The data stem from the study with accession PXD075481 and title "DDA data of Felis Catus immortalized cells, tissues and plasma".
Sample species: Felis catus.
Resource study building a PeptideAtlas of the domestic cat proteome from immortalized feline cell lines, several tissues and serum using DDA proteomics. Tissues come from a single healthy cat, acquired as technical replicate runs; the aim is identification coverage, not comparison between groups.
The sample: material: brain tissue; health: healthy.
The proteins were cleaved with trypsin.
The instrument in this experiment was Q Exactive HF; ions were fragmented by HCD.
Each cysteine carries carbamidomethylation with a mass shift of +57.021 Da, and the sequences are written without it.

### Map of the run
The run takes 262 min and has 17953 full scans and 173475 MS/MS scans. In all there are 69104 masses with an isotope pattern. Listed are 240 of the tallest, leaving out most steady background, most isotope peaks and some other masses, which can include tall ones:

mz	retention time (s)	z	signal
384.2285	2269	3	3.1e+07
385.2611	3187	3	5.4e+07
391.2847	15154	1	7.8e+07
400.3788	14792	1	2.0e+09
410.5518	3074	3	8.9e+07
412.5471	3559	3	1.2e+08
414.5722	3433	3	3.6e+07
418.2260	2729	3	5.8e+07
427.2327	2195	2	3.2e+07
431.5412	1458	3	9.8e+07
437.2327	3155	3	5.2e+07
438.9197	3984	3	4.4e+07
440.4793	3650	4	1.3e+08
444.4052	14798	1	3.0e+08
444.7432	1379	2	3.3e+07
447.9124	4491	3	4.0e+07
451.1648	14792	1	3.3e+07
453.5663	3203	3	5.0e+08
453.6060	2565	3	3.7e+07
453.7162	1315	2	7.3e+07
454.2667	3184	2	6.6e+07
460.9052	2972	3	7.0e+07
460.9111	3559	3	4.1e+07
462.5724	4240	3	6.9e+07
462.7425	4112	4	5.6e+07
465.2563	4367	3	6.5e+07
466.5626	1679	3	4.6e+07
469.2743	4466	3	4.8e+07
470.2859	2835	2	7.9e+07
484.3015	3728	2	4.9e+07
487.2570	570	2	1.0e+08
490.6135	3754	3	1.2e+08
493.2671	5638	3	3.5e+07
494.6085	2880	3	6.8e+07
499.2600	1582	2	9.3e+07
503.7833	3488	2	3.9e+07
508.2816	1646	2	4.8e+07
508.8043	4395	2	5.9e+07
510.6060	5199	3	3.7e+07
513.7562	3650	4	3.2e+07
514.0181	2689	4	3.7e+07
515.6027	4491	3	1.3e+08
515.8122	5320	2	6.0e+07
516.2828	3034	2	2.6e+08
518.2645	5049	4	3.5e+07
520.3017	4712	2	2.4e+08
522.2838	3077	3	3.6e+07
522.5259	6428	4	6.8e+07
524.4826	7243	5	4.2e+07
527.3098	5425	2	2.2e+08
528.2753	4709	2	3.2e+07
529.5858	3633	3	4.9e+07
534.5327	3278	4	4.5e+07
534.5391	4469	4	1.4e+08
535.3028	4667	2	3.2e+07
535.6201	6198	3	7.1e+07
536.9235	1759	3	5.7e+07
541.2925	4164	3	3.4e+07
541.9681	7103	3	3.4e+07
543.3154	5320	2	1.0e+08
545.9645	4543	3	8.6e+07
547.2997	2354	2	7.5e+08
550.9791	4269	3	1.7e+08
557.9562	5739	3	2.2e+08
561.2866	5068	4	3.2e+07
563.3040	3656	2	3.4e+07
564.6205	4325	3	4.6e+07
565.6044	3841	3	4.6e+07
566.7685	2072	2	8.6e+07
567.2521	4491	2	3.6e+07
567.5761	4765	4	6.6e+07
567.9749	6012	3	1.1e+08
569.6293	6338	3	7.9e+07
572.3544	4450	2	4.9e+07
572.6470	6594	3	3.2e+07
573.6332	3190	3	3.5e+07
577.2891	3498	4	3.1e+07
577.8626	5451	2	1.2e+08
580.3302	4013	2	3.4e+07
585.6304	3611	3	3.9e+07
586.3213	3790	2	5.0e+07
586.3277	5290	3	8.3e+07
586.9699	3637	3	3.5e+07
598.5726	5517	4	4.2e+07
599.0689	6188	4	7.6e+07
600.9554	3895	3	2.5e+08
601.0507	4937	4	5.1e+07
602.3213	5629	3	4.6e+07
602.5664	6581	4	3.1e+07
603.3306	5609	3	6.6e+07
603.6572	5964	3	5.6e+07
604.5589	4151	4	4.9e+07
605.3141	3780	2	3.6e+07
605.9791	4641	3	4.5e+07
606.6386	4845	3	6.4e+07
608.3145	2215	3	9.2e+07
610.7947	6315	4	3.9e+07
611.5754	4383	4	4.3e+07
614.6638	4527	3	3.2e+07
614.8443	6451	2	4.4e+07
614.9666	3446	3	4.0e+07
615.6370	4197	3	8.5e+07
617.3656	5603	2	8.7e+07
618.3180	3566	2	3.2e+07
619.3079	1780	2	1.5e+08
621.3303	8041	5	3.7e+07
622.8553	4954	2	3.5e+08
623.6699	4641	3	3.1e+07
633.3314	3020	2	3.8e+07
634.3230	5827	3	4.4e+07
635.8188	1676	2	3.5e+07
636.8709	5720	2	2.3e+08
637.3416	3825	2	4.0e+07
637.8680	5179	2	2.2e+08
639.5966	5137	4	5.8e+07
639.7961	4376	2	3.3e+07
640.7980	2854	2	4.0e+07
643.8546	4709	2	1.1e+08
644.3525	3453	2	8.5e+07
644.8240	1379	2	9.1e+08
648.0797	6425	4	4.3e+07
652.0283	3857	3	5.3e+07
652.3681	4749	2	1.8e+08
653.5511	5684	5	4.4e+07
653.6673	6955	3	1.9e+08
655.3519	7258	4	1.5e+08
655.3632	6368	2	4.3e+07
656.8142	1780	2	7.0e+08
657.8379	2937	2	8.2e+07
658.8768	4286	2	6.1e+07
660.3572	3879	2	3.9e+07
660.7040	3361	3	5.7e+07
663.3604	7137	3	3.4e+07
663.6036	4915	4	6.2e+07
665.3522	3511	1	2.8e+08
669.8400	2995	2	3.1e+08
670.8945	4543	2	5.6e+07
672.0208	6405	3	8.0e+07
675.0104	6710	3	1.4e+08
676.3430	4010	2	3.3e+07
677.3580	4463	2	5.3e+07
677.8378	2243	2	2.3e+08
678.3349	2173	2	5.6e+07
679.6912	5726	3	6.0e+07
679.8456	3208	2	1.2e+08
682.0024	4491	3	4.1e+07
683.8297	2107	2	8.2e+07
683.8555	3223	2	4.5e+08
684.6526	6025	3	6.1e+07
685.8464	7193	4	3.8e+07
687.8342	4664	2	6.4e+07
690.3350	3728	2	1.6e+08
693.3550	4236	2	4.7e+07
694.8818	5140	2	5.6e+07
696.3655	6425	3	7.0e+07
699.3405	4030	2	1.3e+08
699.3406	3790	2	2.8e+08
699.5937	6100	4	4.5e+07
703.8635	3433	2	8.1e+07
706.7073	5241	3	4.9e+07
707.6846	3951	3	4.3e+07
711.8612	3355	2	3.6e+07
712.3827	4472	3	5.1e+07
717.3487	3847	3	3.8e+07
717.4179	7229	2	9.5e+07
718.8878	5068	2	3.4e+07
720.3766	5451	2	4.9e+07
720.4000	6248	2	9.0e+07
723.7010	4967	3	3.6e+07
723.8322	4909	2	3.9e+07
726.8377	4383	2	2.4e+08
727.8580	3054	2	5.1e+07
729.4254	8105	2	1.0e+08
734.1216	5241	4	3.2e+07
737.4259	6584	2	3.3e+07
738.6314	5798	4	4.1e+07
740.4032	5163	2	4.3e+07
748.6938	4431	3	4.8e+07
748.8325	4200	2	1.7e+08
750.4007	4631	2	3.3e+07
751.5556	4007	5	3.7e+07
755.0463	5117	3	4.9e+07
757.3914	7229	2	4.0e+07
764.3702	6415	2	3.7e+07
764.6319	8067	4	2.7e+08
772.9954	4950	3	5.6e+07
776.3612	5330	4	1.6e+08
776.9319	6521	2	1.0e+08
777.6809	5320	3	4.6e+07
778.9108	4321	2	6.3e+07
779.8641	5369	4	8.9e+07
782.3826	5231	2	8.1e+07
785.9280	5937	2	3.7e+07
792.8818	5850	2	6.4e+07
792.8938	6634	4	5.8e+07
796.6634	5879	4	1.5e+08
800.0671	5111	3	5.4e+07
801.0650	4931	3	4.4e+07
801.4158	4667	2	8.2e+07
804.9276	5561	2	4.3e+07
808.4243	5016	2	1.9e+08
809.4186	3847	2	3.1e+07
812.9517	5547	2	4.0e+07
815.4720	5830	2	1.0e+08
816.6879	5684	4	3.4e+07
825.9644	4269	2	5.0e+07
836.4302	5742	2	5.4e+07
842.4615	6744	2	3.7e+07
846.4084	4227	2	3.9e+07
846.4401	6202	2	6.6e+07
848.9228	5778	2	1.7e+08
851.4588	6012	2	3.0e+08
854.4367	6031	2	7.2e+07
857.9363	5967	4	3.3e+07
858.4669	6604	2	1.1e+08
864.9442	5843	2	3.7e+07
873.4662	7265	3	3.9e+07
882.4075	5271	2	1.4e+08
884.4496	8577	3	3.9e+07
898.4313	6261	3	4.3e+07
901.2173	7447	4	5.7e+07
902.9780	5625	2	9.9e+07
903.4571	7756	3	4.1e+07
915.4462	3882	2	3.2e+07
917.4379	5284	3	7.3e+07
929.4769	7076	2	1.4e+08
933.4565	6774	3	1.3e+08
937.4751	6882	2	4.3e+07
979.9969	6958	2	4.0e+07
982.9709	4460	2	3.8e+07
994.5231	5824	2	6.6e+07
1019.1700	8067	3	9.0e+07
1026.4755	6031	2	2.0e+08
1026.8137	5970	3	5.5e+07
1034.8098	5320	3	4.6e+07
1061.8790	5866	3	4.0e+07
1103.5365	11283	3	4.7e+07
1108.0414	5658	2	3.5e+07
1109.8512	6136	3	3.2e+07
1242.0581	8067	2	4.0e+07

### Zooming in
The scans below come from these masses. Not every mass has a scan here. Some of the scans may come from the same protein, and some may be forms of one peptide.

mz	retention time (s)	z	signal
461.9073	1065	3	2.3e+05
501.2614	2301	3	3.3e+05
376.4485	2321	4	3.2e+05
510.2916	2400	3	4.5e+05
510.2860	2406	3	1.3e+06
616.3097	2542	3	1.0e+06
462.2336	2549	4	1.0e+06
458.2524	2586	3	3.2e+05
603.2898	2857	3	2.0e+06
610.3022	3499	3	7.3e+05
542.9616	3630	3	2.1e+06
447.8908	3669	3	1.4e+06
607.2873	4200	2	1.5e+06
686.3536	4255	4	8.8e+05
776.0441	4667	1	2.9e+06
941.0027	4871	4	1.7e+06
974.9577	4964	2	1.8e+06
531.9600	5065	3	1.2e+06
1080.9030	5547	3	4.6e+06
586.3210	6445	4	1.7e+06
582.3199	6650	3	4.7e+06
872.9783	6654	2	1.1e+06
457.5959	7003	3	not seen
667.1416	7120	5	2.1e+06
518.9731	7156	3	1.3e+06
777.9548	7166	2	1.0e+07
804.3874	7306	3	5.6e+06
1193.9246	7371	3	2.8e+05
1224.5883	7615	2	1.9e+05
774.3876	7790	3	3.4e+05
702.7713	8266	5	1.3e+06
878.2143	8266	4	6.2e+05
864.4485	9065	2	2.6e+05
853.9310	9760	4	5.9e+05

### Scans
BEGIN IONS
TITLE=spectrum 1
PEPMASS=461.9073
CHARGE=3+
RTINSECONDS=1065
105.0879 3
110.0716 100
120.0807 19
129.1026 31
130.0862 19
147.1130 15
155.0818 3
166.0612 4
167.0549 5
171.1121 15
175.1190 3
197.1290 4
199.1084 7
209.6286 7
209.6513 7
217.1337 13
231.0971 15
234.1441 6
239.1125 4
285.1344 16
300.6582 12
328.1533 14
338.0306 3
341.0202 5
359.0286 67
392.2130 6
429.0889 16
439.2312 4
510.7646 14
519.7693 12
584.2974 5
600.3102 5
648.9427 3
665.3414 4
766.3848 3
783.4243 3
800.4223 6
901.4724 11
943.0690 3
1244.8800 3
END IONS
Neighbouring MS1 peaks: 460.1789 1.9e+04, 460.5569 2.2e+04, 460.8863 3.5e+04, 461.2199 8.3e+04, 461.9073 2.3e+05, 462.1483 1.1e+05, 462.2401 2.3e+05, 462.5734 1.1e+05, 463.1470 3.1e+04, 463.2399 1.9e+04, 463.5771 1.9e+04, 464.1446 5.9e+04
What each peak is: y1 +K (147.1130); y2 +S (234.1441); y4 +GT (392.2130); y6 +HA (600.3102); y6²⁺ (300.6582); y8 +SL (800.4223); y9 +T (901.4724); y10²⁺ +H (519.7693); b2 +TP (199.1084); y1-H2O (129.1026); y1-NH3 (130.0862); y10-H2O²⁺ (510.7646); y11-H2O²⁺ (584.2974); b7-H2O (766.3848); a2 (171.1121); HT internal (239.1125); FH internal (285.1344); HTSL internal (439.2312); immonium H (110.0716); immonium F (120.0807)
Proposed peptides: {"TPFHTSLHAGTSK": "confident, 99%"}

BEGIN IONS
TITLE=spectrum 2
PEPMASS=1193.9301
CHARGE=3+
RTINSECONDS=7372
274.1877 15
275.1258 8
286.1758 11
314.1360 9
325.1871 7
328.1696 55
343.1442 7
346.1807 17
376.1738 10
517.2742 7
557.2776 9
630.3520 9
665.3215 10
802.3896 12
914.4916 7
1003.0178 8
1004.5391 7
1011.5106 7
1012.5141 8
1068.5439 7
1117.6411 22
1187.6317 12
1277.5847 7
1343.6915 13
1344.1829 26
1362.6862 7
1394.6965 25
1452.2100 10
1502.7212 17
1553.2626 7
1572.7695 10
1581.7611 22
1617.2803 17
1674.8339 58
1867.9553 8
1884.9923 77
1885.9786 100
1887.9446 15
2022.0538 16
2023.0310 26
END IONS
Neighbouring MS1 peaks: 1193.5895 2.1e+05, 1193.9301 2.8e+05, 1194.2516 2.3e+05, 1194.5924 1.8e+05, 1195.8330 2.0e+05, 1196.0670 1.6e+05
What each peak is: y2 +VR (274.1877); y4 +NE (517.2742); y5 +L (630.3520); y11 (1362.6862); y16 (1885.9786); y17 +H (2023.0310); y23²⁺ (1344.1829); y24²⁺ +T (1394.6965); y25²⁺ +D (1452.2100); y26²⁺ +T (1502.7212); y27²⁺ +T (1553.2626); y28²⁺ +G (1581.7611); y29²⁺ +A (1617.2803); b3 +MTI (346.1807); y16-H2O (1867.9553); y17-H2O²⁺ (1003.0178); y28-H2O²⁺ (1572.7695); b3-H2O (328.1696); b6-H2O (557.2776); HH internal (275.1258); TIA internal (286.1758); DTP internal (314.1360); THH internal (376.1738)
Proposed peptides: {"MTIAGTTDTPTDITHHPIPSEEDIN(deam)FILNEVR selected as M+1": "leaning, 75%", "MTIAGTTDTPTDITHHPIPSEEDINFILNEVR selected as M+2": "doubtful, 10%"}

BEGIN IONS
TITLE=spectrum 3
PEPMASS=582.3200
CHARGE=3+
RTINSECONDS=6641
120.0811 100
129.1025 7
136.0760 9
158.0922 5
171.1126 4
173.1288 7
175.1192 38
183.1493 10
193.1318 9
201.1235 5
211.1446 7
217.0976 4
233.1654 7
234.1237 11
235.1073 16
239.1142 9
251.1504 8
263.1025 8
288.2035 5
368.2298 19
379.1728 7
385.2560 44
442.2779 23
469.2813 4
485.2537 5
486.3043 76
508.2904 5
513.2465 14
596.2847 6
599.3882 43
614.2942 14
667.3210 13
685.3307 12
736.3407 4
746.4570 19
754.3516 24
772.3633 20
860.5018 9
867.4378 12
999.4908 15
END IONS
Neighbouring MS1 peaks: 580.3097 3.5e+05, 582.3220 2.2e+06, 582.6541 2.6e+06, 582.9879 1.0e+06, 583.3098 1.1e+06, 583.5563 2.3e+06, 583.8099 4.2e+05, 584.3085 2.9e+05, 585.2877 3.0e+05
What each peak is: y1 +R (175.1192); y2 +L (288.2035); y3 +P (385.2560); y3²⁺ (193.1318); y4 +T (486.3043); y5 +L (599.3882); y6 +F (746.4570); y7 +N (860.5018); b2 +DF (263.1025); b4 +IH (513.2465); b5 +T (614.2942); b6 +A (685.3307); b7 +S (772.3633); b9 +IN (999.4908); y1-NH3 (158.0922); y3-NH3 (368.2298); y4-NH3 (469.2813); b5-H2O (596.2847); b6-H2O (667.3210); b7-H2O (754.3516); b8-H2O (867.4378); a2 (235.1073); a4 (485.2537); SI-CO internal (173.1288); PL-CO internal (183.1493); SI internal (201.1235); PL internal (211.1446); HT internal (239.1142); IH internal (251.1504); immonium F (120.0811)
Proposed peptides: {"DFIHTASINFLTPLR": "confident, 99%"}

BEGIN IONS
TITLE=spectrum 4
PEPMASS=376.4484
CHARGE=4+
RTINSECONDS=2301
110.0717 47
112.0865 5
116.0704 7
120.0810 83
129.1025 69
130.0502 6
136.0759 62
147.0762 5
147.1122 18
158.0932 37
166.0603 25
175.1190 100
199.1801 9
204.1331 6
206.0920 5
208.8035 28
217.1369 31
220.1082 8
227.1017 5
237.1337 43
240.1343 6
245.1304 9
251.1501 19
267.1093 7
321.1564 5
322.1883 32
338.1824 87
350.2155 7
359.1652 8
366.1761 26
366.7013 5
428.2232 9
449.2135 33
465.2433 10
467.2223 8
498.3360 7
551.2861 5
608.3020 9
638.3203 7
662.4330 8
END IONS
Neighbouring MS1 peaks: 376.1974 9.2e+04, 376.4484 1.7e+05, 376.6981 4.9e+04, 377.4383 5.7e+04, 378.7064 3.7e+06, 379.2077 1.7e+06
What each peak is: y1 +R (175.1190); y2 +Y (338.1824); y3 +E (467.2223); b2 +VH (237.1337); b3 +E (366.1761); b4²⁺ +L (240.1343); b5 +E (608.3020); y1-NH3 (158.0932); y2-NH3 (321.1564); y3-H2O (449.2135); HE internal (267.1093); immonium H (110.0717); immonium R-NH3 (112.0865); immonium Y (136.0759)
Proposed peptides: {"VHELEKLDAEYR selected as M+1": "confident, 99%"}

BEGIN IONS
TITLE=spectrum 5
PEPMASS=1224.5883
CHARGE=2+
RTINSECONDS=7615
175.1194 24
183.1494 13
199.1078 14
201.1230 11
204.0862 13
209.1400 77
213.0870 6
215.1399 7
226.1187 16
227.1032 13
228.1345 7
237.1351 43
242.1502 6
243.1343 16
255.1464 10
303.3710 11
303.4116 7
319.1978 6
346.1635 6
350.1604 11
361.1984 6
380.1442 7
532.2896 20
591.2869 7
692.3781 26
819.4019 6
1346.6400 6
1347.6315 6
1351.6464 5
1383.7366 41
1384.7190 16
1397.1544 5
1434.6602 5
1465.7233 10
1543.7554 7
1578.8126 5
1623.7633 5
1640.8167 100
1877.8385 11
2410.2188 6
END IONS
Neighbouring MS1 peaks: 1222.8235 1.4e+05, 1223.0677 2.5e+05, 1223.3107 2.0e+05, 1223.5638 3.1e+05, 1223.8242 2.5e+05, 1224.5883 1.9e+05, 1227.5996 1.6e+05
What each peak is: y1 +R (175.1194); y2 +W (361.1984); y4 +TE (591.2869); y6 +VE (819.4019); y12 (1383.7366); y12²⁺ (692.3781); y13 +C (1543.7554); y14 +P (1640.8167); b2 +IE (243.1343); a2 (215.1399); TDY internal (380.1442)
Proposed peptides: {"IETDYWPCPPSLAVVETEWR": "fairly confident, 90%"}

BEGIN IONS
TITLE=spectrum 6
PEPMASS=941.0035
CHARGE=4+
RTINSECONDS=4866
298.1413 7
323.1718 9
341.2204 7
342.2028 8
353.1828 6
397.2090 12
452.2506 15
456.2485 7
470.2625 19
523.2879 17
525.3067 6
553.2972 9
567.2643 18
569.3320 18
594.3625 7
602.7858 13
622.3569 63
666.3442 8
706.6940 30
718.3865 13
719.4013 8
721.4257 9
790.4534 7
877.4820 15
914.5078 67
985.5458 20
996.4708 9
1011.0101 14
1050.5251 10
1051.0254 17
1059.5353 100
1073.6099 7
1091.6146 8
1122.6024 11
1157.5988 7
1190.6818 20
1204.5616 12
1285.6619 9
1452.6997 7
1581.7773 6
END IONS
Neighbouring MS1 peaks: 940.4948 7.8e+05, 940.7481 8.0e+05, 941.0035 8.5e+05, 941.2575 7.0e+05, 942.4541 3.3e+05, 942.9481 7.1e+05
What each peak is: -
Proposed peptides: unassigned

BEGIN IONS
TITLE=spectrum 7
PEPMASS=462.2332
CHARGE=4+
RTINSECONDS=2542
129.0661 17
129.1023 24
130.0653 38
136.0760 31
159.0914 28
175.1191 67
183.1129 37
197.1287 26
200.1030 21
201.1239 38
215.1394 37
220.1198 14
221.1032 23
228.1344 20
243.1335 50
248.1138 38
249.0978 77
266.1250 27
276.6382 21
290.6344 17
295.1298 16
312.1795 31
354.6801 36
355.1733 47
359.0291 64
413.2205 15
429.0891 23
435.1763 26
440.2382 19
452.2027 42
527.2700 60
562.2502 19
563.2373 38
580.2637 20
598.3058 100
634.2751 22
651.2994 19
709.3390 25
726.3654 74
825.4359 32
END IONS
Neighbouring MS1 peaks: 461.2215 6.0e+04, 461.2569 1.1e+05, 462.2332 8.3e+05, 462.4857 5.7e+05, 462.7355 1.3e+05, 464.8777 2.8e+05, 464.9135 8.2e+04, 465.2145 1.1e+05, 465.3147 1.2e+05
What each peak is: y1 +R (175.1191); y2 +H (312.1795); y3 +Q (440.2382); y4 +S (527.2700); y5 +A (598.3058); y6 +Q (726.3654); y7 +V (825.4359); y7²⁺ (413.2205); b2 +QH (266.1250); b3 +W (452.2027); b4 +Q (580.2637); b4²⁺ (290.6344); b5 +A (651.2994); y6-NH3 (709.3390); y6-H2O²⁺ (354.6801); y6-NH3²⁺ (355.1733); b2-H2O (248.1138); b2-NH3 (249.0978); b3-NH3 (435.1763); b4-H2O (562.2502); b4-NH3 (563.2373); b5-NH3 (634.2751); QA internal (200.1030); LE-CO internal (215.1394); VQ internal (228.1344); LE internal (243.1335); immonium W (159.0914)
Proposed peptides: {"QHWQAQLEVQASQHR": "confident, 99%"}

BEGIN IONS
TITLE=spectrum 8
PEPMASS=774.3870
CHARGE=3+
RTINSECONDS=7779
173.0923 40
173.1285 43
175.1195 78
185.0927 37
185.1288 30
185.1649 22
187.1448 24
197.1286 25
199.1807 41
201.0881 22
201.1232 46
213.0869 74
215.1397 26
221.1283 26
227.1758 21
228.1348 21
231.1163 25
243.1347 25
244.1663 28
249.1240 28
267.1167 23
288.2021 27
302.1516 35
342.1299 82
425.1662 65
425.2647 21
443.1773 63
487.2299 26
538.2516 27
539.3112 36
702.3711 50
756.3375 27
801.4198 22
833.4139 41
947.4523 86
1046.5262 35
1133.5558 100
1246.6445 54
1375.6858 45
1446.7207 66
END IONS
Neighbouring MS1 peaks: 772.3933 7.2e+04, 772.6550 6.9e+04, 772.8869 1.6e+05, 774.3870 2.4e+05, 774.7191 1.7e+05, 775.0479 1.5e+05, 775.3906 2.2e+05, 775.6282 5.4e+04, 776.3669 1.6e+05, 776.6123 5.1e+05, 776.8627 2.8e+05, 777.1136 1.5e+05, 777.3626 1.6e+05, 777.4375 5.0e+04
What each peak is: y1 +R (175.1195); y2 +L (288.2021); y3 +H (425.2647); y4 +N (539.3112); y5 +Y (702.3711); y6 +M (833.4139); y7 +N (947.4523); y8 +V (1046.5262); y9 +S (1133.5558); y10 +L (1246.6445); y11 +E (1375.6858); y12 +A (1446.7207); b2 +AT (173.0923); b3-H2O (302.1516); LS-CO internal (173.1285); PD-CO internal (185.0927); IA internal (185.1288); TI-CO internal (187.1448); TI-H2O internal (197.1286); AE internal (201.0881); LS internal (201.1232); PD internal (213.0869); TI internal (215.1397); TF-CO internal (221.1283); EL internal (243.1347); TF internal (249.1240); PDE internal (342.1299); PDET internal (443.1773)
Proposed peptides: {"ATFPDETIAELSVNMYNHLR": "confident, 99%"}

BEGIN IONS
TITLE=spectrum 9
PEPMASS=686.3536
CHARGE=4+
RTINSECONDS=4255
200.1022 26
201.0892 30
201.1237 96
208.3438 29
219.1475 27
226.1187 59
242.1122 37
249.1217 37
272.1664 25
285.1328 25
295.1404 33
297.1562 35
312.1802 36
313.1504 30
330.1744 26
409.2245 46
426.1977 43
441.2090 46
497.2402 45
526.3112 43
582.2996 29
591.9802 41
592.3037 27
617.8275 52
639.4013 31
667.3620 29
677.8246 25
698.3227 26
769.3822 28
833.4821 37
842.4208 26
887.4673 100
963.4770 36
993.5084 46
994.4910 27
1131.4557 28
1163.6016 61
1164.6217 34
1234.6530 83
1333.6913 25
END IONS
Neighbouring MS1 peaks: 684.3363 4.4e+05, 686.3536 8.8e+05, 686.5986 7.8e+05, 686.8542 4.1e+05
What each peak is: y2 +HR (312.1802); y4 +TL (526.3112); y5 +L (639.4013); y7 +GH (833.4821); y8 +C (993.5084); y10 +GL (1163.6016); y11 +A (1234.6530); y11²⁺ (617.8275); y12²⁺ +V (667.3620); y17²⁺ (887.4673); y17³⁺ (591.9802); b2 +SL (201.1237); b10 (769.3822); AQ internal (200.1022); AE internal (201.0892); PGA internal (226.1187); GSP internal (242.1122); PGAA internal (297.1562); SPGA internal (313.1504); PGAAE internal (426.1977); PGSAQ internal (441.2090); PGAAEA internal (497.2402)
Proposed peptides: {"SLAGGSPGAAEAPGSAQVAGLCGHLTLHR": "fairly confident, 90%"}

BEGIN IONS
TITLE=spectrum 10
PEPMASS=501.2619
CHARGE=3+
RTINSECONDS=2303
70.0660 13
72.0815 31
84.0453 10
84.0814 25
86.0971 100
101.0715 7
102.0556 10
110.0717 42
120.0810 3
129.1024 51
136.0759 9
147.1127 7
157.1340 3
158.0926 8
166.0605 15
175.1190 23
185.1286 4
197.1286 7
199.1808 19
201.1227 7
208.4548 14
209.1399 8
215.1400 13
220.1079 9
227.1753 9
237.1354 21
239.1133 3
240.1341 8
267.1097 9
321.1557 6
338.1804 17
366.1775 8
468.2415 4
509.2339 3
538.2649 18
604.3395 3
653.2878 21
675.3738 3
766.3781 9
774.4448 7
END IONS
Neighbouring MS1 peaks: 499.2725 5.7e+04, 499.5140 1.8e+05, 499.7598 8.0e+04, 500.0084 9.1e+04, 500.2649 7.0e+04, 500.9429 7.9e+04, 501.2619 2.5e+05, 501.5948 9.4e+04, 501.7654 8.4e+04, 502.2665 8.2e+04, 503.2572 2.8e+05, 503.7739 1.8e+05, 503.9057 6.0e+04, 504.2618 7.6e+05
What each peak is: y1 +R (175.1190); y2 +Y (338.1804); y4 +AE (538.2649); y5 +D (653.2878); y6 +L (766.3781); b2 +VH (237.1354); b3 +E (366.1775); b4²⁺ +L (240.1341); y1-NH3 (158.0926); y2-NH3 (321.1557); a2 (209.1399); HE-CO internal (239.1133); HE internal (267.1097); HELE internal (509.2339); immonium V (72.0815); immonium E-H2O (84.0453); immonium K-NH3 (84.0814); immonium L/I (86.0971); immonium E (102.0556); immonium H (110.0717); immonium Y (136.0759)
Proposed peptides: {"VHELEKLDAEYR": "confident, 99%"}

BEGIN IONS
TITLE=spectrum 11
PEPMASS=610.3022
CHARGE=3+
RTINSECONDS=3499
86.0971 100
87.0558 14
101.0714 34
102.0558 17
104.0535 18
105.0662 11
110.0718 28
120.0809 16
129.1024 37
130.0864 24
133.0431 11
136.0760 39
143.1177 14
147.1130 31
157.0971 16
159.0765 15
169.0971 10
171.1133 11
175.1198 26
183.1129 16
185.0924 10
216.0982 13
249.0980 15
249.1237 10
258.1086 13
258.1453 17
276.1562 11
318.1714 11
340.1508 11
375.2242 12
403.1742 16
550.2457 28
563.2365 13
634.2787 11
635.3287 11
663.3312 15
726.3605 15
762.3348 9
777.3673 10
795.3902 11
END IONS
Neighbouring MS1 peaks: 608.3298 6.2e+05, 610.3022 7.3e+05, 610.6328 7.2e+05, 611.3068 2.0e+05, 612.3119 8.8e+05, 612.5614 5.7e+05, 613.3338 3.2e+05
What each peak is: y1 +K (147.1130); y2 +E (276.1562); y3 +V (375.2242); y7 (795.3902); b3 +MRD (403.1742); b4 +F (550.2457); b5 +I (663.3312); b6 +N (777.3673); y1-H2O (129.1024); y1-NH3 (130.0864); y2-H2O (258.1453); ADA internal (258.1086); immonium L/I (86.0971); immonium N (87.0558); immonium Q (101.0714); immonium E (102.0558); immonium M (104.0535); immonium F (120.0809); immonium Y (136.0760)
Proposed peptides: {"MRDFINQQADAYVEK selected as M+1": "fairly confident, 90%"}

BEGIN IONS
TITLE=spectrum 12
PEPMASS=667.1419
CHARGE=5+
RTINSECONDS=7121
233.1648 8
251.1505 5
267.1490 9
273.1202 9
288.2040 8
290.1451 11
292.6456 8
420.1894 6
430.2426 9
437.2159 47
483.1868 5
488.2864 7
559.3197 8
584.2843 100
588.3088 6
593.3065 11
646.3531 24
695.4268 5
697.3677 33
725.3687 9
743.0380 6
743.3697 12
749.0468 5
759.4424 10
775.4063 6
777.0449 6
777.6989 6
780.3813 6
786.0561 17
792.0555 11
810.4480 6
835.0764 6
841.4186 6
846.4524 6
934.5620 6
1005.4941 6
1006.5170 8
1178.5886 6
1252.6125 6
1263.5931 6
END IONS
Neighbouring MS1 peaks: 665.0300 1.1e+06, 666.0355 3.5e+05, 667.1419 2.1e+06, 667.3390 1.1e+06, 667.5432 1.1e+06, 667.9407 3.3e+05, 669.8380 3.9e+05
What each peak is: y2 +DR (290.1451); y3 +F (437.2159); y4 +F (584.2843); y4²⁺ (292.6456); y5 +I (697.3677); y6 +L (810.4480); b19³⁺ (749.0468); b20³⁺ +E (792.0555); y2-NH3 (273.1202); y3-NH3 (420.1894); b5-H2O²⁺ (267.1490); b7-H2O (775.4063); b9-H2O (1005.4941); b11-H2O (1263.5931); b17-NH3²⁺ (1006.5170); b20-H2O²⁺ (1178.5886); b21-NH3²⁺ (1252.6125); LH internal (251.1505); HSEE internal (483.1868)
Proposed peptides: {"EAPPRELTEEEKQQILHSEEFLIFFDR selected as M+1": "fairly confident, 85%", "other": "doubtful, 15%"}

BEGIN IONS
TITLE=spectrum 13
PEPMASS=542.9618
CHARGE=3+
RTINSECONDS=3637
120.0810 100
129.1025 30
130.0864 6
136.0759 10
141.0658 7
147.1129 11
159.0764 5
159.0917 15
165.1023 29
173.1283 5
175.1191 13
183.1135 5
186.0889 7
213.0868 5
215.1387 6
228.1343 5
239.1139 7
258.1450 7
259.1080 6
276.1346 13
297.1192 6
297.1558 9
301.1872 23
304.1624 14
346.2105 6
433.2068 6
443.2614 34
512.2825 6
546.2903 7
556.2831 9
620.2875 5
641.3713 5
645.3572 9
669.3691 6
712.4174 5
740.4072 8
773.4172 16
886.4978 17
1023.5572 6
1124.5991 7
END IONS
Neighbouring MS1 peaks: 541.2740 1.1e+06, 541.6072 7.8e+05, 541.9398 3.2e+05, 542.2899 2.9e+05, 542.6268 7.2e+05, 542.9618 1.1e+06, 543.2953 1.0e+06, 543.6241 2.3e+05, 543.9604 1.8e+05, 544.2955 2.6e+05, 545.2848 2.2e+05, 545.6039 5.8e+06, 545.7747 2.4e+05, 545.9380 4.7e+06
What each peak is: y1 +R (175.1191); y2 +E (304.1624); y3 +E (433.2068); y4 +I (546.2903); y5 +V (645.3572); y6 +Q (773.4172); y7 +L (886.4978); y8 +H (1023.5572); y8²⁺ (512.2825); y9 +T (1124.5991); y12²⁺ +QVQ (740.4072); b2 +FQ (276.1346); b2-NH3 (259.1080); QV internal (228.1343); TH internal (239.1139); immonium F (120.0810)
Proposed peptides: {"FQVQTHLQVIEER": "confident, 99%"}

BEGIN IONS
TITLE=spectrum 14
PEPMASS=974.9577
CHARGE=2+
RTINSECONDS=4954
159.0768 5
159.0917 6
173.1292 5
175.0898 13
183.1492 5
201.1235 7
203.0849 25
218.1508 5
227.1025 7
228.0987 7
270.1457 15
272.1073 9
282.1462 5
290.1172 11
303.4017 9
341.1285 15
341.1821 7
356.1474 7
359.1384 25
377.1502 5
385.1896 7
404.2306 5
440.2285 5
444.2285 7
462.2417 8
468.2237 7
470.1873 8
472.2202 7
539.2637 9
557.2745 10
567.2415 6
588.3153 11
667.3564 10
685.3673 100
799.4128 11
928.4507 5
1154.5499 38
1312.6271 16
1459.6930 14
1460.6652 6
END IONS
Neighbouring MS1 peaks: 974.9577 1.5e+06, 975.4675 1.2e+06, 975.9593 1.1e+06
What each peak is: y2 +AK (218.1508); y3 +W (404.2306); y5 +PS (588.3153); y6 +P (685.3673); y7 +N (799.4128); y8 +E (928.4507); y10 +PE (1154.5499); y12 +GT (1312.6271); y13 +F (1459.6930); b2 +MA (203.0849); b3 +S (290.1172); b4 +S (377.1502); y2-NH3 (201.1235); y6-H2O (667.3564); b3-H2O (272.1073); b4-H2O (359.1384); b5-H2O (472.2202); a2 (175.0898); AS internal (159.0768); PE internal (227.1025); PPS internal (282.1462); PEE internal (356.1474); PPSW internal (468.2237); PEEN internal (470.1873); PPSWA internal (539.2637); PEENP internal (567.2415); immonium W (159.0917)
Proposed peptides: {"MASSIFGTPEENPPSWAK": "confident, 99%"}

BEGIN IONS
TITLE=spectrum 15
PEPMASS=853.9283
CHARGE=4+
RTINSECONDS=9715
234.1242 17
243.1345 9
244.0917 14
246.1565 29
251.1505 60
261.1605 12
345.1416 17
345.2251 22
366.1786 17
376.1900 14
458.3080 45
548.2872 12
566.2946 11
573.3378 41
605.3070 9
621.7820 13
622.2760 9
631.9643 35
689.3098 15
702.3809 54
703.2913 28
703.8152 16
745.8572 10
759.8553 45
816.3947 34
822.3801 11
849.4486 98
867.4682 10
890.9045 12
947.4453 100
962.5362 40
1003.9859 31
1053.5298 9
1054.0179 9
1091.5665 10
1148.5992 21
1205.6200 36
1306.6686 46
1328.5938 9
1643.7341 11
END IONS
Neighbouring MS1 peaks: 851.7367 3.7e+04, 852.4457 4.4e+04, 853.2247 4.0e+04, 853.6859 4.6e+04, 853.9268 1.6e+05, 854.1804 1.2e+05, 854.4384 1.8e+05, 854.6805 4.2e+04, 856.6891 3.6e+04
What each peak is: -
Proposed peptides: no confident match

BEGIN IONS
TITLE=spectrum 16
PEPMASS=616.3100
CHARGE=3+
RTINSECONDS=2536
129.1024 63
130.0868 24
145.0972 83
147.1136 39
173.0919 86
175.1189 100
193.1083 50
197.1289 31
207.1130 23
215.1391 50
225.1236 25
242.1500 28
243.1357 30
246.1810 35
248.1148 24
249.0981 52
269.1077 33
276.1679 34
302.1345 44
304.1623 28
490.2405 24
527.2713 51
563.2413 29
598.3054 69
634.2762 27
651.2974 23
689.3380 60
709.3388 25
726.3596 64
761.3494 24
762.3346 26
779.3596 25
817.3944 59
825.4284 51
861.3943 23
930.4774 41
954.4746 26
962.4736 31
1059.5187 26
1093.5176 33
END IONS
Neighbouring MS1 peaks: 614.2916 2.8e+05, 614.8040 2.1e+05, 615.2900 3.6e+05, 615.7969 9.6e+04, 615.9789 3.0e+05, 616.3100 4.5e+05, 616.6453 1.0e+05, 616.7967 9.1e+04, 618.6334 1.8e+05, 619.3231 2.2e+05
What each peak is: y1 +R (175.1189); y4 +SQH (527.2713); y5 +A (598.3054); y6 +Q (726.3596); y7 +V (825.4284); y8 +E (954.4746); b5 (651.2974); b6 +Q (779.3596); y6-NH3 (709.3388); y12-NH3²⁺ (689.3380); b2-H2O (248.1148); b2-NH3 (249.0981); b4-NH3 (563.2413); b5-NH3 (634.2762); b6-H2O (761.3494); b6-NH3 (762.3346); LE-CO internal (215.1391); LE-H2O internal (225.1236); QL internal (242.1500); LE internal (243.1357)
Proposed peptides: {"QHWQAQLEVQASQHR selected as M+1": "confident, 99%"}

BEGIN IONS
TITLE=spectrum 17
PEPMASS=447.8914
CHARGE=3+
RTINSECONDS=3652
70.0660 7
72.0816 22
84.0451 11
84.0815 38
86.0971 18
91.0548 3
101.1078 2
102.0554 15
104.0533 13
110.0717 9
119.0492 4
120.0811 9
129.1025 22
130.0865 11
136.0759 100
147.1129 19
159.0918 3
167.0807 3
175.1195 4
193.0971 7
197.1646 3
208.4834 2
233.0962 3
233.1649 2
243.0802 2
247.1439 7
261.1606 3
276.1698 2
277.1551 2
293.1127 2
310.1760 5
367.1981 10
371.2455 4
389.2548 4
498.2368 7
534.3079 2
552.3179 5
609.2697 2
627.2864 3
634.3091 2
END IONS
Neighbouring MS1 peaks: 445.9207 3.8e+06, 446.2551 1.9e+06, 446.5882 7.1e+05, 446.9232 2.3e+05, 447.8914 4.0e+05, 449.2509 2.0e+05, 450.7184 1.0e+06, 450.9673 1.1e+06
What each peak is: y1 +K (147.1129); y2 +Y (310.1760); y3 +G (367.1981); y4 +M (498.2368); y5 +E (627.2864); b2 +KF (276.1698); b3 +L (389.2548); b4 +Y (552.3179); y1-H2O (129.1025); y1-NH3 (130.0865); y5-H2O (609.2697); b3-H2O (371.2455); b4-H2O (534.3079); a1 (101.1078); FL-CO internal (233.1649); FL internal (261.1606); LY internal (277.1551); YE internal (293.1127); immonium E-H2O (84.0451); immonium K-NH3 (84.0815); immonium L/I (86.0971); immonium E (102.0554); immonium M (104.0533); immonium F (120.0811); immonium Y (136.0759)
Proposed peptides: {"KFLYYEMGYK": "confident, 99%"}

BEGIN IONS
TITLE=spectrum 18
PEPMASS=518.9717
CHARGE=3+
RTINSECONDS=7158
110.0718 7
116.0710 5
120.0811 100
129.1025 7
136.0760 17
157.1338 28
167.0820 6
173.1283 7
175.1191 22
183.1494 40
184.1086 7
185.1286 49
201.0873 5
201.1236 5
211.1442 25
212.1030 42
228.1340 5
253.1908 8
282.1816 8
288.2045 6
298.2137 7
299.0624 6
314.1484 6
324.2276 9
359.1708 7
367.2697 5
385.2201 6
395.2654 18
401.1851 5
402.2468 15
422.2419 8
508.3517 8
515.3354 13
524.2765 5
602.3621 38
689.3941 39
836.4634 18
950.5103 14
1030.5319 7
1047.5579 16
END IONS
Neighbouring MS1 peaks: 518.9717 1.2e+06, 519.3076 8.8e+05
What each peak is: y1 +R (175.1191); y2 +L (288.2045); y3 +N (402.2468); y4 +L (515.3354); y5 +S (602.3621); y6 +S (689.3941); y7 +F (836.4634); y8 +N (950.5103); y9 +P (1047.5579); b2 +IA (185.1286); b3 +L (298.2137); b4 +P (395.2654); b5 +L (508.3517); y3-NH3 (385.2201); y9-NH3 (1030.5319); a2 (157.1338); a4 (367.2697); SL-CO internal (173.1283); LP-CO internal (183.1494); PN-CO internal (184.1086); SL internal (201.1236); LP internal (211.1442); PN internal (212.1030); LN internal (228.1340); ALP internal (282.1816); LPL internal (324.2276); PNF internal (359.1708); PLPN internal (422.2419); immonium F (120.0811)
Proposed peptides: {"IALPLPNFSSLNLR": "confident, 99%"}

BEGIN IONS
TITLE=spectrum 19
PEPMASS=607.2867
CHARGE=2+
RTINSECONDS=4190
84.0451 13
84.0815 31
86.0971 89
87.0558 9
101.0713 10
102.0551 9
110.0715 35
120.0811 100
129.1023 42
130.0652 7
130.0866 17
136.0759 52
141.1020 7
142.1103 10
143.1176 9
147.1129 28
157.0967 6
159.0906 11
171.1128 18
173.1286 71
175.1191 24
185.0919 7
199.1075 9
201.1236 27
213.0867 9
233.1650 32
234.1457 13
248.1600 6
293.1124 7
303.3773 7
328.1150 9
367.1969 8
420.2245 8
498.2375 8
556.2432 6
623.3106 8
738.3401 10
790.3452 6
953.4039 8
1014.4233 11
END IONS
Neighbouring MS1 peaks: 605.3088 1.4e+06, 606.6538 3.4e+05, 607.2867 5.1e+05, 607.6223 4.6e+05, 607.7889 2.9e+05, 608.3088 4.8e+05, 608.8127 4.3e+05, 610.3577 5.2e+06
Relative to scan 17, this peptide measures about 128.09 Da lighter. Shared peaks include that scan's y1, y3 and y4.
What each peak is: y1 +K (147.1129); y3 +GY (367.1969); y4 +M (498.2375); y6 +YE (790.3452); y7 +Y (953.4039); y1-H2O (129.1023); y1-NH3 (130.0866); a2 (233.1650); YE internal (293.1124); immonium E-H2O (84.0451); immonium K-NH3 (84.0815); immonium L/I (86.0971); immonium E (102.0551); immonium F (120.0811); immonium Y (136.0759)
Proposed peptides: {"FLYYEMGYK": "confident, 99%"}

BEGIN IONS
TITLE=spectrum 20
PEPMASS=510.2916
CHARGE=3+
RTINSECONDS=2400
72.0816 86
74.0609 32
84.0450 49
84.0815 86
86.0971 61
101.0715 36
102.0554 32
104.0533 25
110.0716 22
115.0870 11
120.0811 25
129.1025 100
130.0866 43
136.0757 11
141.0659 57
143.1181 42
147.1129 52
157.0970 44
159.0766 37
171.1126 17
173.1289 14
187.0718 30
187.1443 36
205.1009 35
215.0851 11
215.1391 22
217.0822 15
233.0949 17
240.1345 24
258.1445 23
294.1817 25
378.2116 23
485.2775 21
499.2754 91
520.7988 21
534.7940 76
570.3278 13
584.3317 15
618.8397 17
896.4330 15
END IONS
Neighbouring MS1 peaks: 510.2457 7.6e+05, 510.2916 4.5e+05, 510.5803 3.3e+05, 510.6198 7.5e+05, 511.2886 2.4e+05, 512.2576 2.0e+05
What each peak is: y1 +K (147.1129); y1²⁺ (74.0609); b6²⁺ (378.2116); b8²⁺ +LE (499.2754); b9²⁺ +A (534.7940); b10²⁺ +V (584.3317); y1-H2O (129.1025); y1-NH3 (130.0866); y2-NH3 (258.1445); b11-H2O²⁺ (618.8397); immonium V (72.0816); immonium E-H2O (84.0450); immonium K-NH3 (84.0815); immonium L/I (86.0971); immonium Q (101.0715); immonium E (102.0554)
Proposed peptides: {"RRLEAELEAVSQK": "fairly confident, 90%"}

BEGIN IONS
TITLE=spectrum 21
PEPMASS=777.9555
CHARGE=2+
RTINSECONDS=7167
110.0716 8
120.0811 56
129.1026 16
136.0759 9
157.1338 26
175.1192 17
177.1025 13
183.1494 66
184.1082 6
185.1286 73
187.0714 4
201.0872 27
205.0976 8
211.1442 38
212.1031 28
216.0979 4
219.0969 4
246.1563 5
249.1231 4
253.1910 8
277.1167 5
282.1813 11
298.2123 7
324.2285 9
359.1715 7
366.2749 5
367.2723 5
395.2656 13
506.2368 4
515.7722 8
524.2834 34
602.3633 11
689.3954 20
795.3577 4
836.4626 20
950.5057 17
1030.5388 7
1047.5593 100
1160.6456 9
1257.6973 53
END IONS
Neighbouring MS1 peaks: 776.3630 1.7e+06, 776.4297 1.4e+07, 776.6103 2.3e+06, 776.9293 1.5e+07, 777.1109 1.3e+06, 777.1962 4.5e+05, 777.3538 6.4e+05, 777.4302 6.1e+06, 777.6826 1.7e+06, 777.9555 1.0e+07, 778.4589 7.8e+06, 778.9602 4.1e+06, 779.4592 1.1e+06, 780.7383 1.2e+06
The same neutral mass as scan 18, in a different charge state and at about the same time. Shared peaks include scan 18's b3, b4, y1, y5, y6, y7, y8 and y9.
What each peak is: y1 +R (175.1192); y5 (602.3633); y6 +S (689.3954); y7 +F (836.4626); y8 +N (950.5057); y9 +P (1047.5593); y9²⁺ (524.2834); y10 +L (1160.6456); y11 +P (1257.6973); b2 +IA (185.1286); b3 +L (298.2123); b4 +P (395.2656); y9-NH3 (1030.5388); y9-NH3²⁺ (515.7722); a2 (157.1338); a4 (367.2723); LP-CO internal (183.1494); PN-CO internal (184.1082); LP internal (211.1442); PN internal (212.1031); ALP internal (282.1813); LPL internal (324.2285); PNF internal (359.1715); immonium F (120.0811)
Proposed peptides: {"IALPLPNFSSLNLR": "confident, 99%"}

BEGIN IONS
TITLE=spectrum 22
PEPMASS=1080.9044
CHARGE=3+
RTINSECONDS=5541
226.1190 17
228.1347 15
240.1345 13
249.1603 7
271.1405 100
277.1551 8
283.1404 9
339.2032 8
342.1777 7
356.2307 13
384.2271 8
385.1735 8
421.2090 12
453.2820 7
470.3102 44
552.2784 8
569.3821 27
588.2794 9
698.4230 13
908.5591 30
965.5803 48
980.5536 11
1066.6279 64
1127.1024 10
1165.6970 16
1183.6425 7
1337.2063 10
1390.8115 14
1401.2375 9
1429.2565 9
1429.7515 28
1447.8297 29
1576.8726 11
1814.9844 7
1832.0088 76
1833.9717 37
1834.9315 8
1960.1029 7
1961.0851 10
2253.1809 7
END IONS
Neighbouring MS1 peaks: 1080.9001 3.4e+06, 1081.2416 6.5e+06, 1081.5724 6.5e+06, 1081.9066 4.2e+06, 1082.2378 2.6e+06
What each peak is: y4 (470.3102); y5 +V (569.3821); y6 +E (698.4230); y8 +PI (908.5591); y9 +G (965.5803); y10 +T (1066.6279); y11 +V (1165.6970); y13 +PQ (1390.8115); y14 +G (1447.8297); y15 +E (1576.8726); y18 +PSA (1832.0088); y19 +K (1960.1029); y19²⁺ (980.5536); y28²⁺ (1429.2565); b3 +GVN (271.1405); b4 +I (384.2271); y3-NH3 (356.2307); y4-NH3 (453.2820); y18-NH3 (1814.9844); b7-NH3 (552.2784); PQ internal (226.1190); NI internal (228.1347); YI-CO internal (249.1603); YI internal (277.1551); GPQ internal (283.1404); NIGG internal (342.1777); PSAE internal (385.1735); YEK internal (421.2090); y28²⁺ M+1 (1429.7515)
Proposed peptides: {"GVNIGGAGSYIYEKPSAEGPQVTGPIEVPVVR": "fairly confident, 90%"}

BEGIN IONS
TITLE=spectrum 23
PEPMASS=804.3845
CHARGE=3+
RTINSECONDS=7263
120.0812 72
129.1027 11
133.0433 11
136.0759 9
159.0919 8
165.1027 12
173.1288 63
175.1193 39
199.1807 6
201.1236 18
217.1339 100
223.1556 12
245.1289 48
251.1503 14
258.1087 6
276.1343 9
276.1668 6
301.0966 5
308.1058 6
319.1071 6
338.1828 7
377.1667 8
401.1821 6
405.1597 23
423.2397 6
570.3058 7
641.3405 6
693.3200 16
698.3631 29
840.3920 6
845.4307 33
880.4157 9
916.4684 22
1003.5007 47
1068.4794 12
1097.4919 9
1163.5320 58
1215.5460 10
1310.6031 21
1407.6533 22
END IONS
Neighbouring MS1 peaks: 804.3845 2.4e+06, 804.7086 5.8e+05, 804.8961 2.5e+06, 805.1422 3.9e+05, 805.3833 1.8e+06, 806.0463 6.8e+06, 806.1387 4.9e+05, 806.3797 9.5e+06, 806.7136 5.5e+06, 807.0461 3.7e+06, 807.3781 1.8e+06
What each peak is: y1 +R (175.1193); y7 (880.4157); y9 +GM (1068.4794); y10 +F (1215.5460); b2 +HL (251.1503); b3 +S (338.1828); b6 +PEE (693.3200); b7 +F (840.3920); b9 +QE (1097.4919); a2 (223.1556); immonium F (120.0812)
Proposed peptides: {"HLSPEEFQEVFGMSVQEFDR": "fairly confident, 90%"}

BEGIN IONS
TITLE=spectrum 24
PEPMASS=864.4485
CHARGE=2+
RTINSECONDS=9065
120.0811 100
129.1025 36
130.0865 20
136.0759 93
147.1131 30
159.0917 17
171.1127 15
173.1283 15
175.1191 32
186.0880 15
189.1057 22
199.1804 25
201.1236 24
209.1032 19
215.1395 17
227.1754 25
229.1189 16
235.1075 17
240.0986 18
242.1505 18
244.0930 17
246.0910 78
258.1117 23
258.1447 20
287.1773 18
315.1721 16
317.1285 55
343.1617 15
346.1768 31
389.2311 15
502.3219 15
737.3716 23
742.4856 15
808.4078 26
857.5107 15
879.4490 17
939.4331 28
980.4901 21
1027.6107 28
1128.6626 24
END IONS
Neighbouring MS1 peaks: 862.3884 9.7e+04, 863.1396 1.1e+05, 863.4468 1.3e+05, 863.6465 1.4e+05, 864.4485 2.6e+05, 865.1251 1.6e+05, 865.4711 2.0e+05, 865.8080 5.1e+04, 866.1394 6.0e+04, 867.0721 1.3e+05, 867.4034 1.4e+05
What each peak is: y1 +K (147.1131); y4 +LLE (502.3219); b2 +MN (246.0910); b3 +A (317.1285); y1-H2O (129.1025); y1-NH3 (130.0865); y2-H2O (258.1447); immonium F (120.0811)
Proposed peptides: {"MNAFSGVMFLQLLEK": "fairly confident, 90%"}

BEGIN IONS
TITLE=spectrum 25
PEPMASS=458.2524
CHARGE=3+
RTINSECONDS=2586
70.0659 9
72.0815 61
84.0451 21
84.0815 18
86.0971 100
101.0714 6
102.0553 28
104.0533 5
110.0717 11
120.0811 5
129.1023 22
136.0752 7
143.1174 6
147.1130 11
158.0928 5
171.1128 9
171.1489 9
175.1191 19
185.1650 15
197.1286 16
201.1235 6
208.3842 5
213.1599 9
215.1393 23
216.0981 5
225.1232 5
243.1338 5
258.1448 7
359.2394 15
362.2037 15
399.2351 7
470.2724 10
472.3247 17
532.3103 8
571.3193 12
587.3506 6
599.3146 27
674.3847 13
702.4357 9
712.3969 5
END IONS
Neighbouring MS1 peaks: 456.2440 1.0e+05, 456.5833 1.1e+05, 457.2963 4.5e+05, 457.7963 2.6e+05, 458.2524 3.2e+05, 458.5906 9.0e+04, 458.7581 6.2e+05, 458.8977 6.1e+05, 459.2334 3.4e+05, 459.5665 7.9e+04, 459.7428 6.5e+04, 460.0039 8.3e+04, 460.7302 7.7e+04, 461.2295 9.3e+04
What each peak is: y1 +K (147.1130); y3 +SQ (362.2037); y5 +AV (532.3103); b3 +RLE (399.2351); b4 +A (470.2724); b5 +E (599.3146); b6 +L (712.3969); y1-H2O (129.1023); y2-NH3 (258.1448); a5 (571.3193); AV-CO internal (143.1174); AV internal (171.1128); LE-CO internal (215.1393); SQ internal (216.0981); LE-H2O internal (225.1232); LE internal (243.1338); immonium V (72.0815); immonium E-H2O (84.0451); immonium K-NH3 (84.0815); immonium L/I (86.0971); immonium Q (101.0714); immonium E (102.0553)
Proposed peptides: {"RLEAELEAVSQK": "confident, 99%"}

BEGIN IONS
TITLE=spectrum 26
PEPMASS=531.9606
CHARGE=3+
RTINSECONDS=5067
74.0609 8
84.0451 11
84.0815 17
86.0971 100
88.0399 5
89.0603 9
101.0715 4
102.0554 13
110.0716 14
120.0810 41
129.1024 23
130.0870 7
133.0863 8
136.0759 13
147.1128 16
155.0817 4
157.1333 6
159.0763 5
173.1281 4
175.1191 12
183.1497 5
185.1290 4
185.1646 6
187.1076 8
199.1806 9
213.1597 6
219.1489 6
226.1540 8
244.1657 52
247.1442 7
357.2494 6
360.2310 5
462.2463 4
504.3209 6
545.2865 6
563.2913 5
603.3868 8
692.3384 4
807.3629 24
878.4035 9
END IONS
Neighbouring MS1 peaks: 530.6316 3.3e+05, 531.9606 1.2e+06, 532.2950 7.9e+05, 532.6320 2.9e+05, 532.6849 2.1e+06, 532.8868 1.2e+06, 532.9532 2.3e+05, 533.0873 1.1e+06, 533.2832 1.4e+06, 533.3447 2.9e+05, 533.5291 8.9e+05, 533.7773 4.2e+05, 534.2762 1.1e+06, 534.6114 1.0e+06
What each peak is: y1 +K (147.1128); y1²⁺ (74.0609); y2 +P (244.1657); y3 +L (357.2494); y4 +F (504.3209); y5 +V (603.3868); b4 (462.2463); b5 +T (563.2913); b6 +E (692.3384); b7 +D (807.3629); b8 +A (878.4035); y1-H2O (129.1024); y1-NH3 (130.0870); y2-H2O (226.1540); b5-H2O (545.2865); AI-CO internal (157.1333); AI internal (185.1290); IV-CO internal (185.1646); IV internal (213.1597); VF-CO internal (219.1489); VF internal (247.1442); IVF internal (360.2310); immonium E-H2O (84.0451); immonium K-NH3 (84.0815); immonium L/I (86.0971); immonium D (88.0399); immonium E (102.0554); immonium F (120.0810)
Proposed peptides: {"TRGFTEDAIVFLPK": "confident, 99%"}

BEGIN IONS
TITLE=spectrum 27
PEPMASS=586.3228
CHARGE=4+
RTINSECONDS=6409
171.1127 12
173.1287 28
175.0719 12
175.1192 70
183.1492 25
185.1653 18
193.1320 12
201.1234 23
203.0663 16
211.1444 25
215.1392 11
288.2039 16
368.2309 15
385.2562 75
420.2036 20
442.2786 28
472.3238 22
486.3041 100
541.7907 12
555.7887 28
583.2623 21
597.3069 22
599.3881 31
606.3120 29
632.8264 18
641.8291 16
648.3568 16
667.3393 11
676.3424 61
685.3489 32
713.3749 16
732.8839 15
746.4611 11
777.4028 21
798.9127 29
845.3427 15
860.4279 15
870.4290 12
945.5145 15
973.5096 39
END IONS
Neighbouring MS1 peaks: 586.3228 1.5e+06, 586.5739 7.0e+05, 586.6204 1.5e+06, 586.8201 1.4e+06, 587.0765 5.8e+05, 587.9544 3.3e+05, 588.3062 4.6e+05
Compared with scan 3, this peptide measures about 597.32 Da heavier. Recurring here: scan 3's y1, y2, y3, y3²⁺, y4, y5 and y6. Moved by the same mass: scan 3's b2 to 860.4279 (b8 here).
What each peak is: y1 +R (175.1192); y2 +L (288.2039); y3 +P (385.2562); y3²⁺ (193.1320); y4 +T (486.3041); y5 +L (599.3881); y6 +F (746.4611); b2 +LG (171.1127); b8 (860.4279); b9 +I (973.5096); b10²⁺ +H (555.7887); b11²⁺ +T (606.3120); b12²⁺ +A (641.8291); b13²⁺ +S (685.3489); b15²⁺ +IN (798.9127); y3-NH3 (368.2309); b11-H2O²⁺ (597.3069); b12-H2O²⁺ (632.8264); b13-H2O²⁺ (676.3424); b14-H2O²⁺ (732.8839); a9 (945.5145); SI-CO internal (173.1287); PL-CO internal (183.1492); SI internal (201.1234); PL internal (211.1444); LT internal (215.1392)
Proposed peptides: {"LGAAERDFIHTASINFLTPLR": "confident, 99%"}

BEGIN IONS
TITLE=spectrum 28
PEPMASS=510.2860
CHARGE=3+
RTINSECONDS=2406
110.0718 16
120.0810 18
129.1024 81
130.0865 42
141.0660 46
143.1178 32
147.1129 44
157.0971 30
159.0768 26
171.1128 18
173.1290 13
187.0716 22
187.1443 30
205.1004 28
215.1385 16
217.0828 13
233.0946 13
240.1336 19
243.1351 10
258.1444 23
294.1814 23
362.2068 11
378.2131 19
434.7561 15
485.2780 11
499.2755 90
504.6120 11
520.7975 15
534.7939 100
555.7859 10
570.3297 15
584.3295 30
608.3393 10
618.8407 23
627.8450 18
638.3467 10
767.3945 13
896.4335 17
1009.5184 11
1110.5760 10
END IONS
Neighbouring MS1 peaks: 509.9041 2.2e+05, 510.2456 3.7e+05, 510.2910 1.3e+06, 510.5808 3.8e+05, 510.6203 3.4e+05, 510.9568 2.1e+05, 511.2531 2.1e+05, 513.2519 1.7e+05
The same precursor as scan 20 and at about the same time. Recurring here: scan 20's b6²⁺, b8²⁺, b9²⁺, b10²⁺ and y1.
What each peak is: y1 +K (147.1129); y3 +SQ (362.2068); b6²⁺ (378.2131); b7²⁺ +L (434.7561); b8²⁺ +E (499.2755); b9²⁺ +A (534.7939); b10²⁺ +V (584.3295); b11²⁺ +S (627.8450); y1-H2O (129.1024); y1-NH3 (130.0865); y2-NH3 (258.1444); b11-H2O²⁺ (618.8407); p-NH3³⁺ (504.6120); AV-CO internal (143.1178); AV internal (171.1128); LE-CO internal (215.1385); LE internal (243.1351)
Proposed peptides: {"RRLEAELEAVSQK": "confident, 99%"}

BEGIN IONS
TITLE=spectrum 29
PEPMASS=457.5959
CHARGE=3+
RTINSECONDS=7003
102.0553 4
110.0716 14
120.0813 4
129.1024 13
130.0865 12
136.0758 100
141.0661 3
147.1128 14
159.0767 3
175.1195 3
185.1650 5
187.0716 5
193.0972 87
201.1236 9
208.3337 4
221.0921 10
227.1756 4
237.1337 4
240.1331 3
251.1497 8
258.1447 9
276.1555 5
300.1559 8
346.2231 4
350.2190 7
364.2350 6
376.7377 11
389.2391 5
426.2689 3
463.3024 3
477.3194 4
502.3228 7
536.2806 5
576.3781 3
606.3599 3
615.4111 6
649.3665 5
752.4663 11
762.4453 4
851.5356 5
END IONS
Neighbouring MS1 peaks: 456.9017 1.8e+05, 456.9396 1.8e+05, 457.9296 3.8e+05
What each peak is: y1 +K (147.1128); y2 +E (276.1555); y3 +L (389.2391); y4 +L (502.3228); y5 +L (615.4111); y6 +H (752.4663); y6²⁺ (376.7377); y7 +V (851.5356); y7²⁺ (426.2689); b2 +GY (221.0921); y1-H2O (129.1024); y1-NH3 (130.0865); y2-H2O (258.1447); a2 (193.0972); AD-CO internal (159.0767); AD internal (187.0716); LL internal (227.1756); VH internal (237.1337); HL internal (251.1497); ADI internal (300.1559); IVH internal (350.2190); HLL internal (364.2350); IVHL internal (463.3024); HLLL internal (477.3194); immonium E (102.0553); immonium H (110.0716); immonium Y (136.0758)
Proposed peptides: {"GYADIVHLLLEK": "confident, 99%"}

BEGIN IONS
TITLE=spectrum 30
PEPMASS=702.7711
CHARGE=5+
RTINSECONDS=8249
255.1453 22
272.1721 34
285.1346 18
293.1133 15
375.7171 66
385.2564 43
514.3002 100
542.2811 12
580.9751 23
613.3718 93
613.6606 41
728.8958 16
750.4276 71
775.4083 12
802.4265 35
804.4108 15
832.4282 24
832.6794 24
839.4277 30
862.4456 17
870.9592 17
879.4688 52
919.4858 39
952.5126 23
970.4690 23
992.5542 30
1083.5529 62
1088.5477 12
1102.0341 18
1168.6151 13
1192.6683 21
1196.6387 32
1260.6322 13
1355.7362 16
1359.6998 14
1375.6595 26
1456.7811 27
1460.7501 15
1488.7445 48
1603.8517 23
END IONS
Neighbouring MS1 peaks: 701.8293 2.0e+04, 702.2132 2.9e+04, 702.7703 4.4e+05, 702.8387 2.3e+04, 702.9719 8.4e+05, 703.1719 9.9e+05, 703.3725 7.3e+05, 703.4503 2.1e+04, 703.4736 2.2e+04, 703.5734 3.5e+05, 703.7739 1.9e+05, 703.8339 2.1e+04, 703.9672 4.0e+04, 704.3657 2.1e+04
What each peak is: y2 +PR (272.1721); y3 +L (385.2564); y4 +E (514.3002); y5 +V (613.3718); y6 +H (750.4276); y6²⁺ (375.7171); y7 +E (879.4688); y8 +L (992.5542); y10 +SL (1192.6683); y11 +Y (1355.7362); y12 +T (1456.7811); y12²⁺ (728.8958); y13 +F (1603.8517); y13²⁺ (802.4265); y14²⁺ +H (870.9592); y14³⁺ (580.9751); y15²⁺ +P (919.4858); y2-NH3 (255.1453); y7-NH3 (862.4456); HF internal (285.1346); YE internal (293.1133)
Proposed peptides: {"AILDIERPDLMIYEPHFTYSLLEHVELPR": "fairly confident, 90%"}

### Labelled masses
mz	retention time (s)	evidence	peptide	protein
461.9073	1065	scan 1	TPFHTSLHAGTSK	DMTN
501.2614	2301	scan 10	VHELEKLDAEYR	CLIP2
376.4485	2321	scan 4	VHELEKLDAEYR selected as M+1	CLIP2
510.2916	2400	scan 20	RRLEAELEAVSQK	CLIP2
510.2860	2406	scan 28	RRLEAELEAVSQK	CLIP2
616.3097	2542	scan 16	QHWQAQLEVQASQHR selected as M+1	CLIP2
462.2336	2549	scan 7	QHWQAQLEVQASQHR	CLIP2
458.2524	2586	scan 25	RLEAELEAVSQK	CLIP2
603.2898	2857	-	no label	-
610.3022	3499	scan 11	MRDFINQQADAYVEK selected as M+1	SCG3
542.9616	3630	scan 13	FQVQTHLQVIEER	APLP1
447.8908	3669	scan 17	KFLYYEMGYK	GPD2
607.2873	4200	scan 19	FLYYEMGYK	GPD2
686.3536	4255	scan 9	SLAGGSPGAAEAPGSAQVAGLCGHLTLHR	APLP1
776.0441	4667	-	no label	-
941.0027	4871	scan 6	no label	-
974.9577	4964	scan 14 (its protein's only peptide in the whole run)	MASSIFGTPEENPPSWAK	JPT1 (rests on one peptide)
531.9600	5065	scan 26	TRGFTEDAIVFLPK	PTGDS
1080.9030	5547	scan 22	GVNIGGAGSYIYEKPSAEGPQVTGPIEVPVVR	CRIP2
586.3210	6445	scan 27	LGAAERDFIHTASINFLTPLR	SH3GLB2
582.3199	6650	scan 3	DFIHTASINFLTPLR	SH3GLB2
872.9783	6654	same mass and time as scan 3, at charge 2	DFIHTASINFLTPLR	SH3GLB2
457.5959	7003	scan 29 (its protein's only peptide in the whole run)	GYADIVHLLLEK	OSTF1 (rests on one peptide)
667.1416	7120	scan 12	EAPPRELTEEEKQQILHSEEFLIFFDR selected as M+1	DYNC1I1
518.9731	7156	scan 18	IALPLPNFSSLNLR	VIM
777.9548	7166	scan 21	IALPLPNFSSLNLR	VIM
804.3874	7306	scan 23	HLSPEEFQEVFGMSVQEFDR	ELAPOR2
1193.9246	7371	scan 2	MTIAGTTDTPTDITHHPIPSEEDIN(deam)FILNEVR selected as M+1 (uncertain)	GPD2
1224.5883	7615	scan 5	IETDYWPCPPSLAVVETEWR	DMTN
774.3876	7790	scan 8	ATFPDETIAELSVNMYNHLR	SERPINI1
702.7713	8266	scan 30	AILDIERPDLMIYEPHFTYSLLEHVELPR	DMTN
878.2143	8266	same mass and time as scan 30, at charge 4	AILDIERPDLMIYEPHFTYSLLEHVELPR	DMTN
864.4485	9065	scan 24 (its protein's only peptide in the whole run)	MNAFSGVMFLQLLEK	ECHDC1 (rests on one peptide)
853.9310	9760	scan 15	no label	-

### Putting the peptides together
- Scans 1, 5 and 30: 3 peptides of HP domain-containing protein (DMTN, A0ABI7Z725). These scans cover residues 52-80, 187-206 and 274-286 of its 405 residues.
- Scans 2, 17 and 19: 3 peptides of Glycerol-3-phosphate dehydrogenase, mitochondrial (GPD2, A0ABI7ZWU8). These scans cover residues 386-417 and 634-643 of its 764 residues.
- Scans 3 and 27: 2 peptides of Endophilin-B2 (SH3GLB2, A0ABI8AJV0). These scans cover residues 125-145 of its 425 residues.
- Scans 4, 7, 10, 16, 20, 25 and 28: 4 peptides of CAP-Gly domain containing linker protein 2 (CLIP2, A0ABI8A3S8). These scans cover residues 985-999, 1016-1027 and 1159-1171 of its 1329 residues.
- Scans 9 and 13: 2 peptides of Amyloid beta precursor like protein 1 (APLP1, A0ABI8A173). These scans cover residues 39-67 and 449-461 of its 653 residues.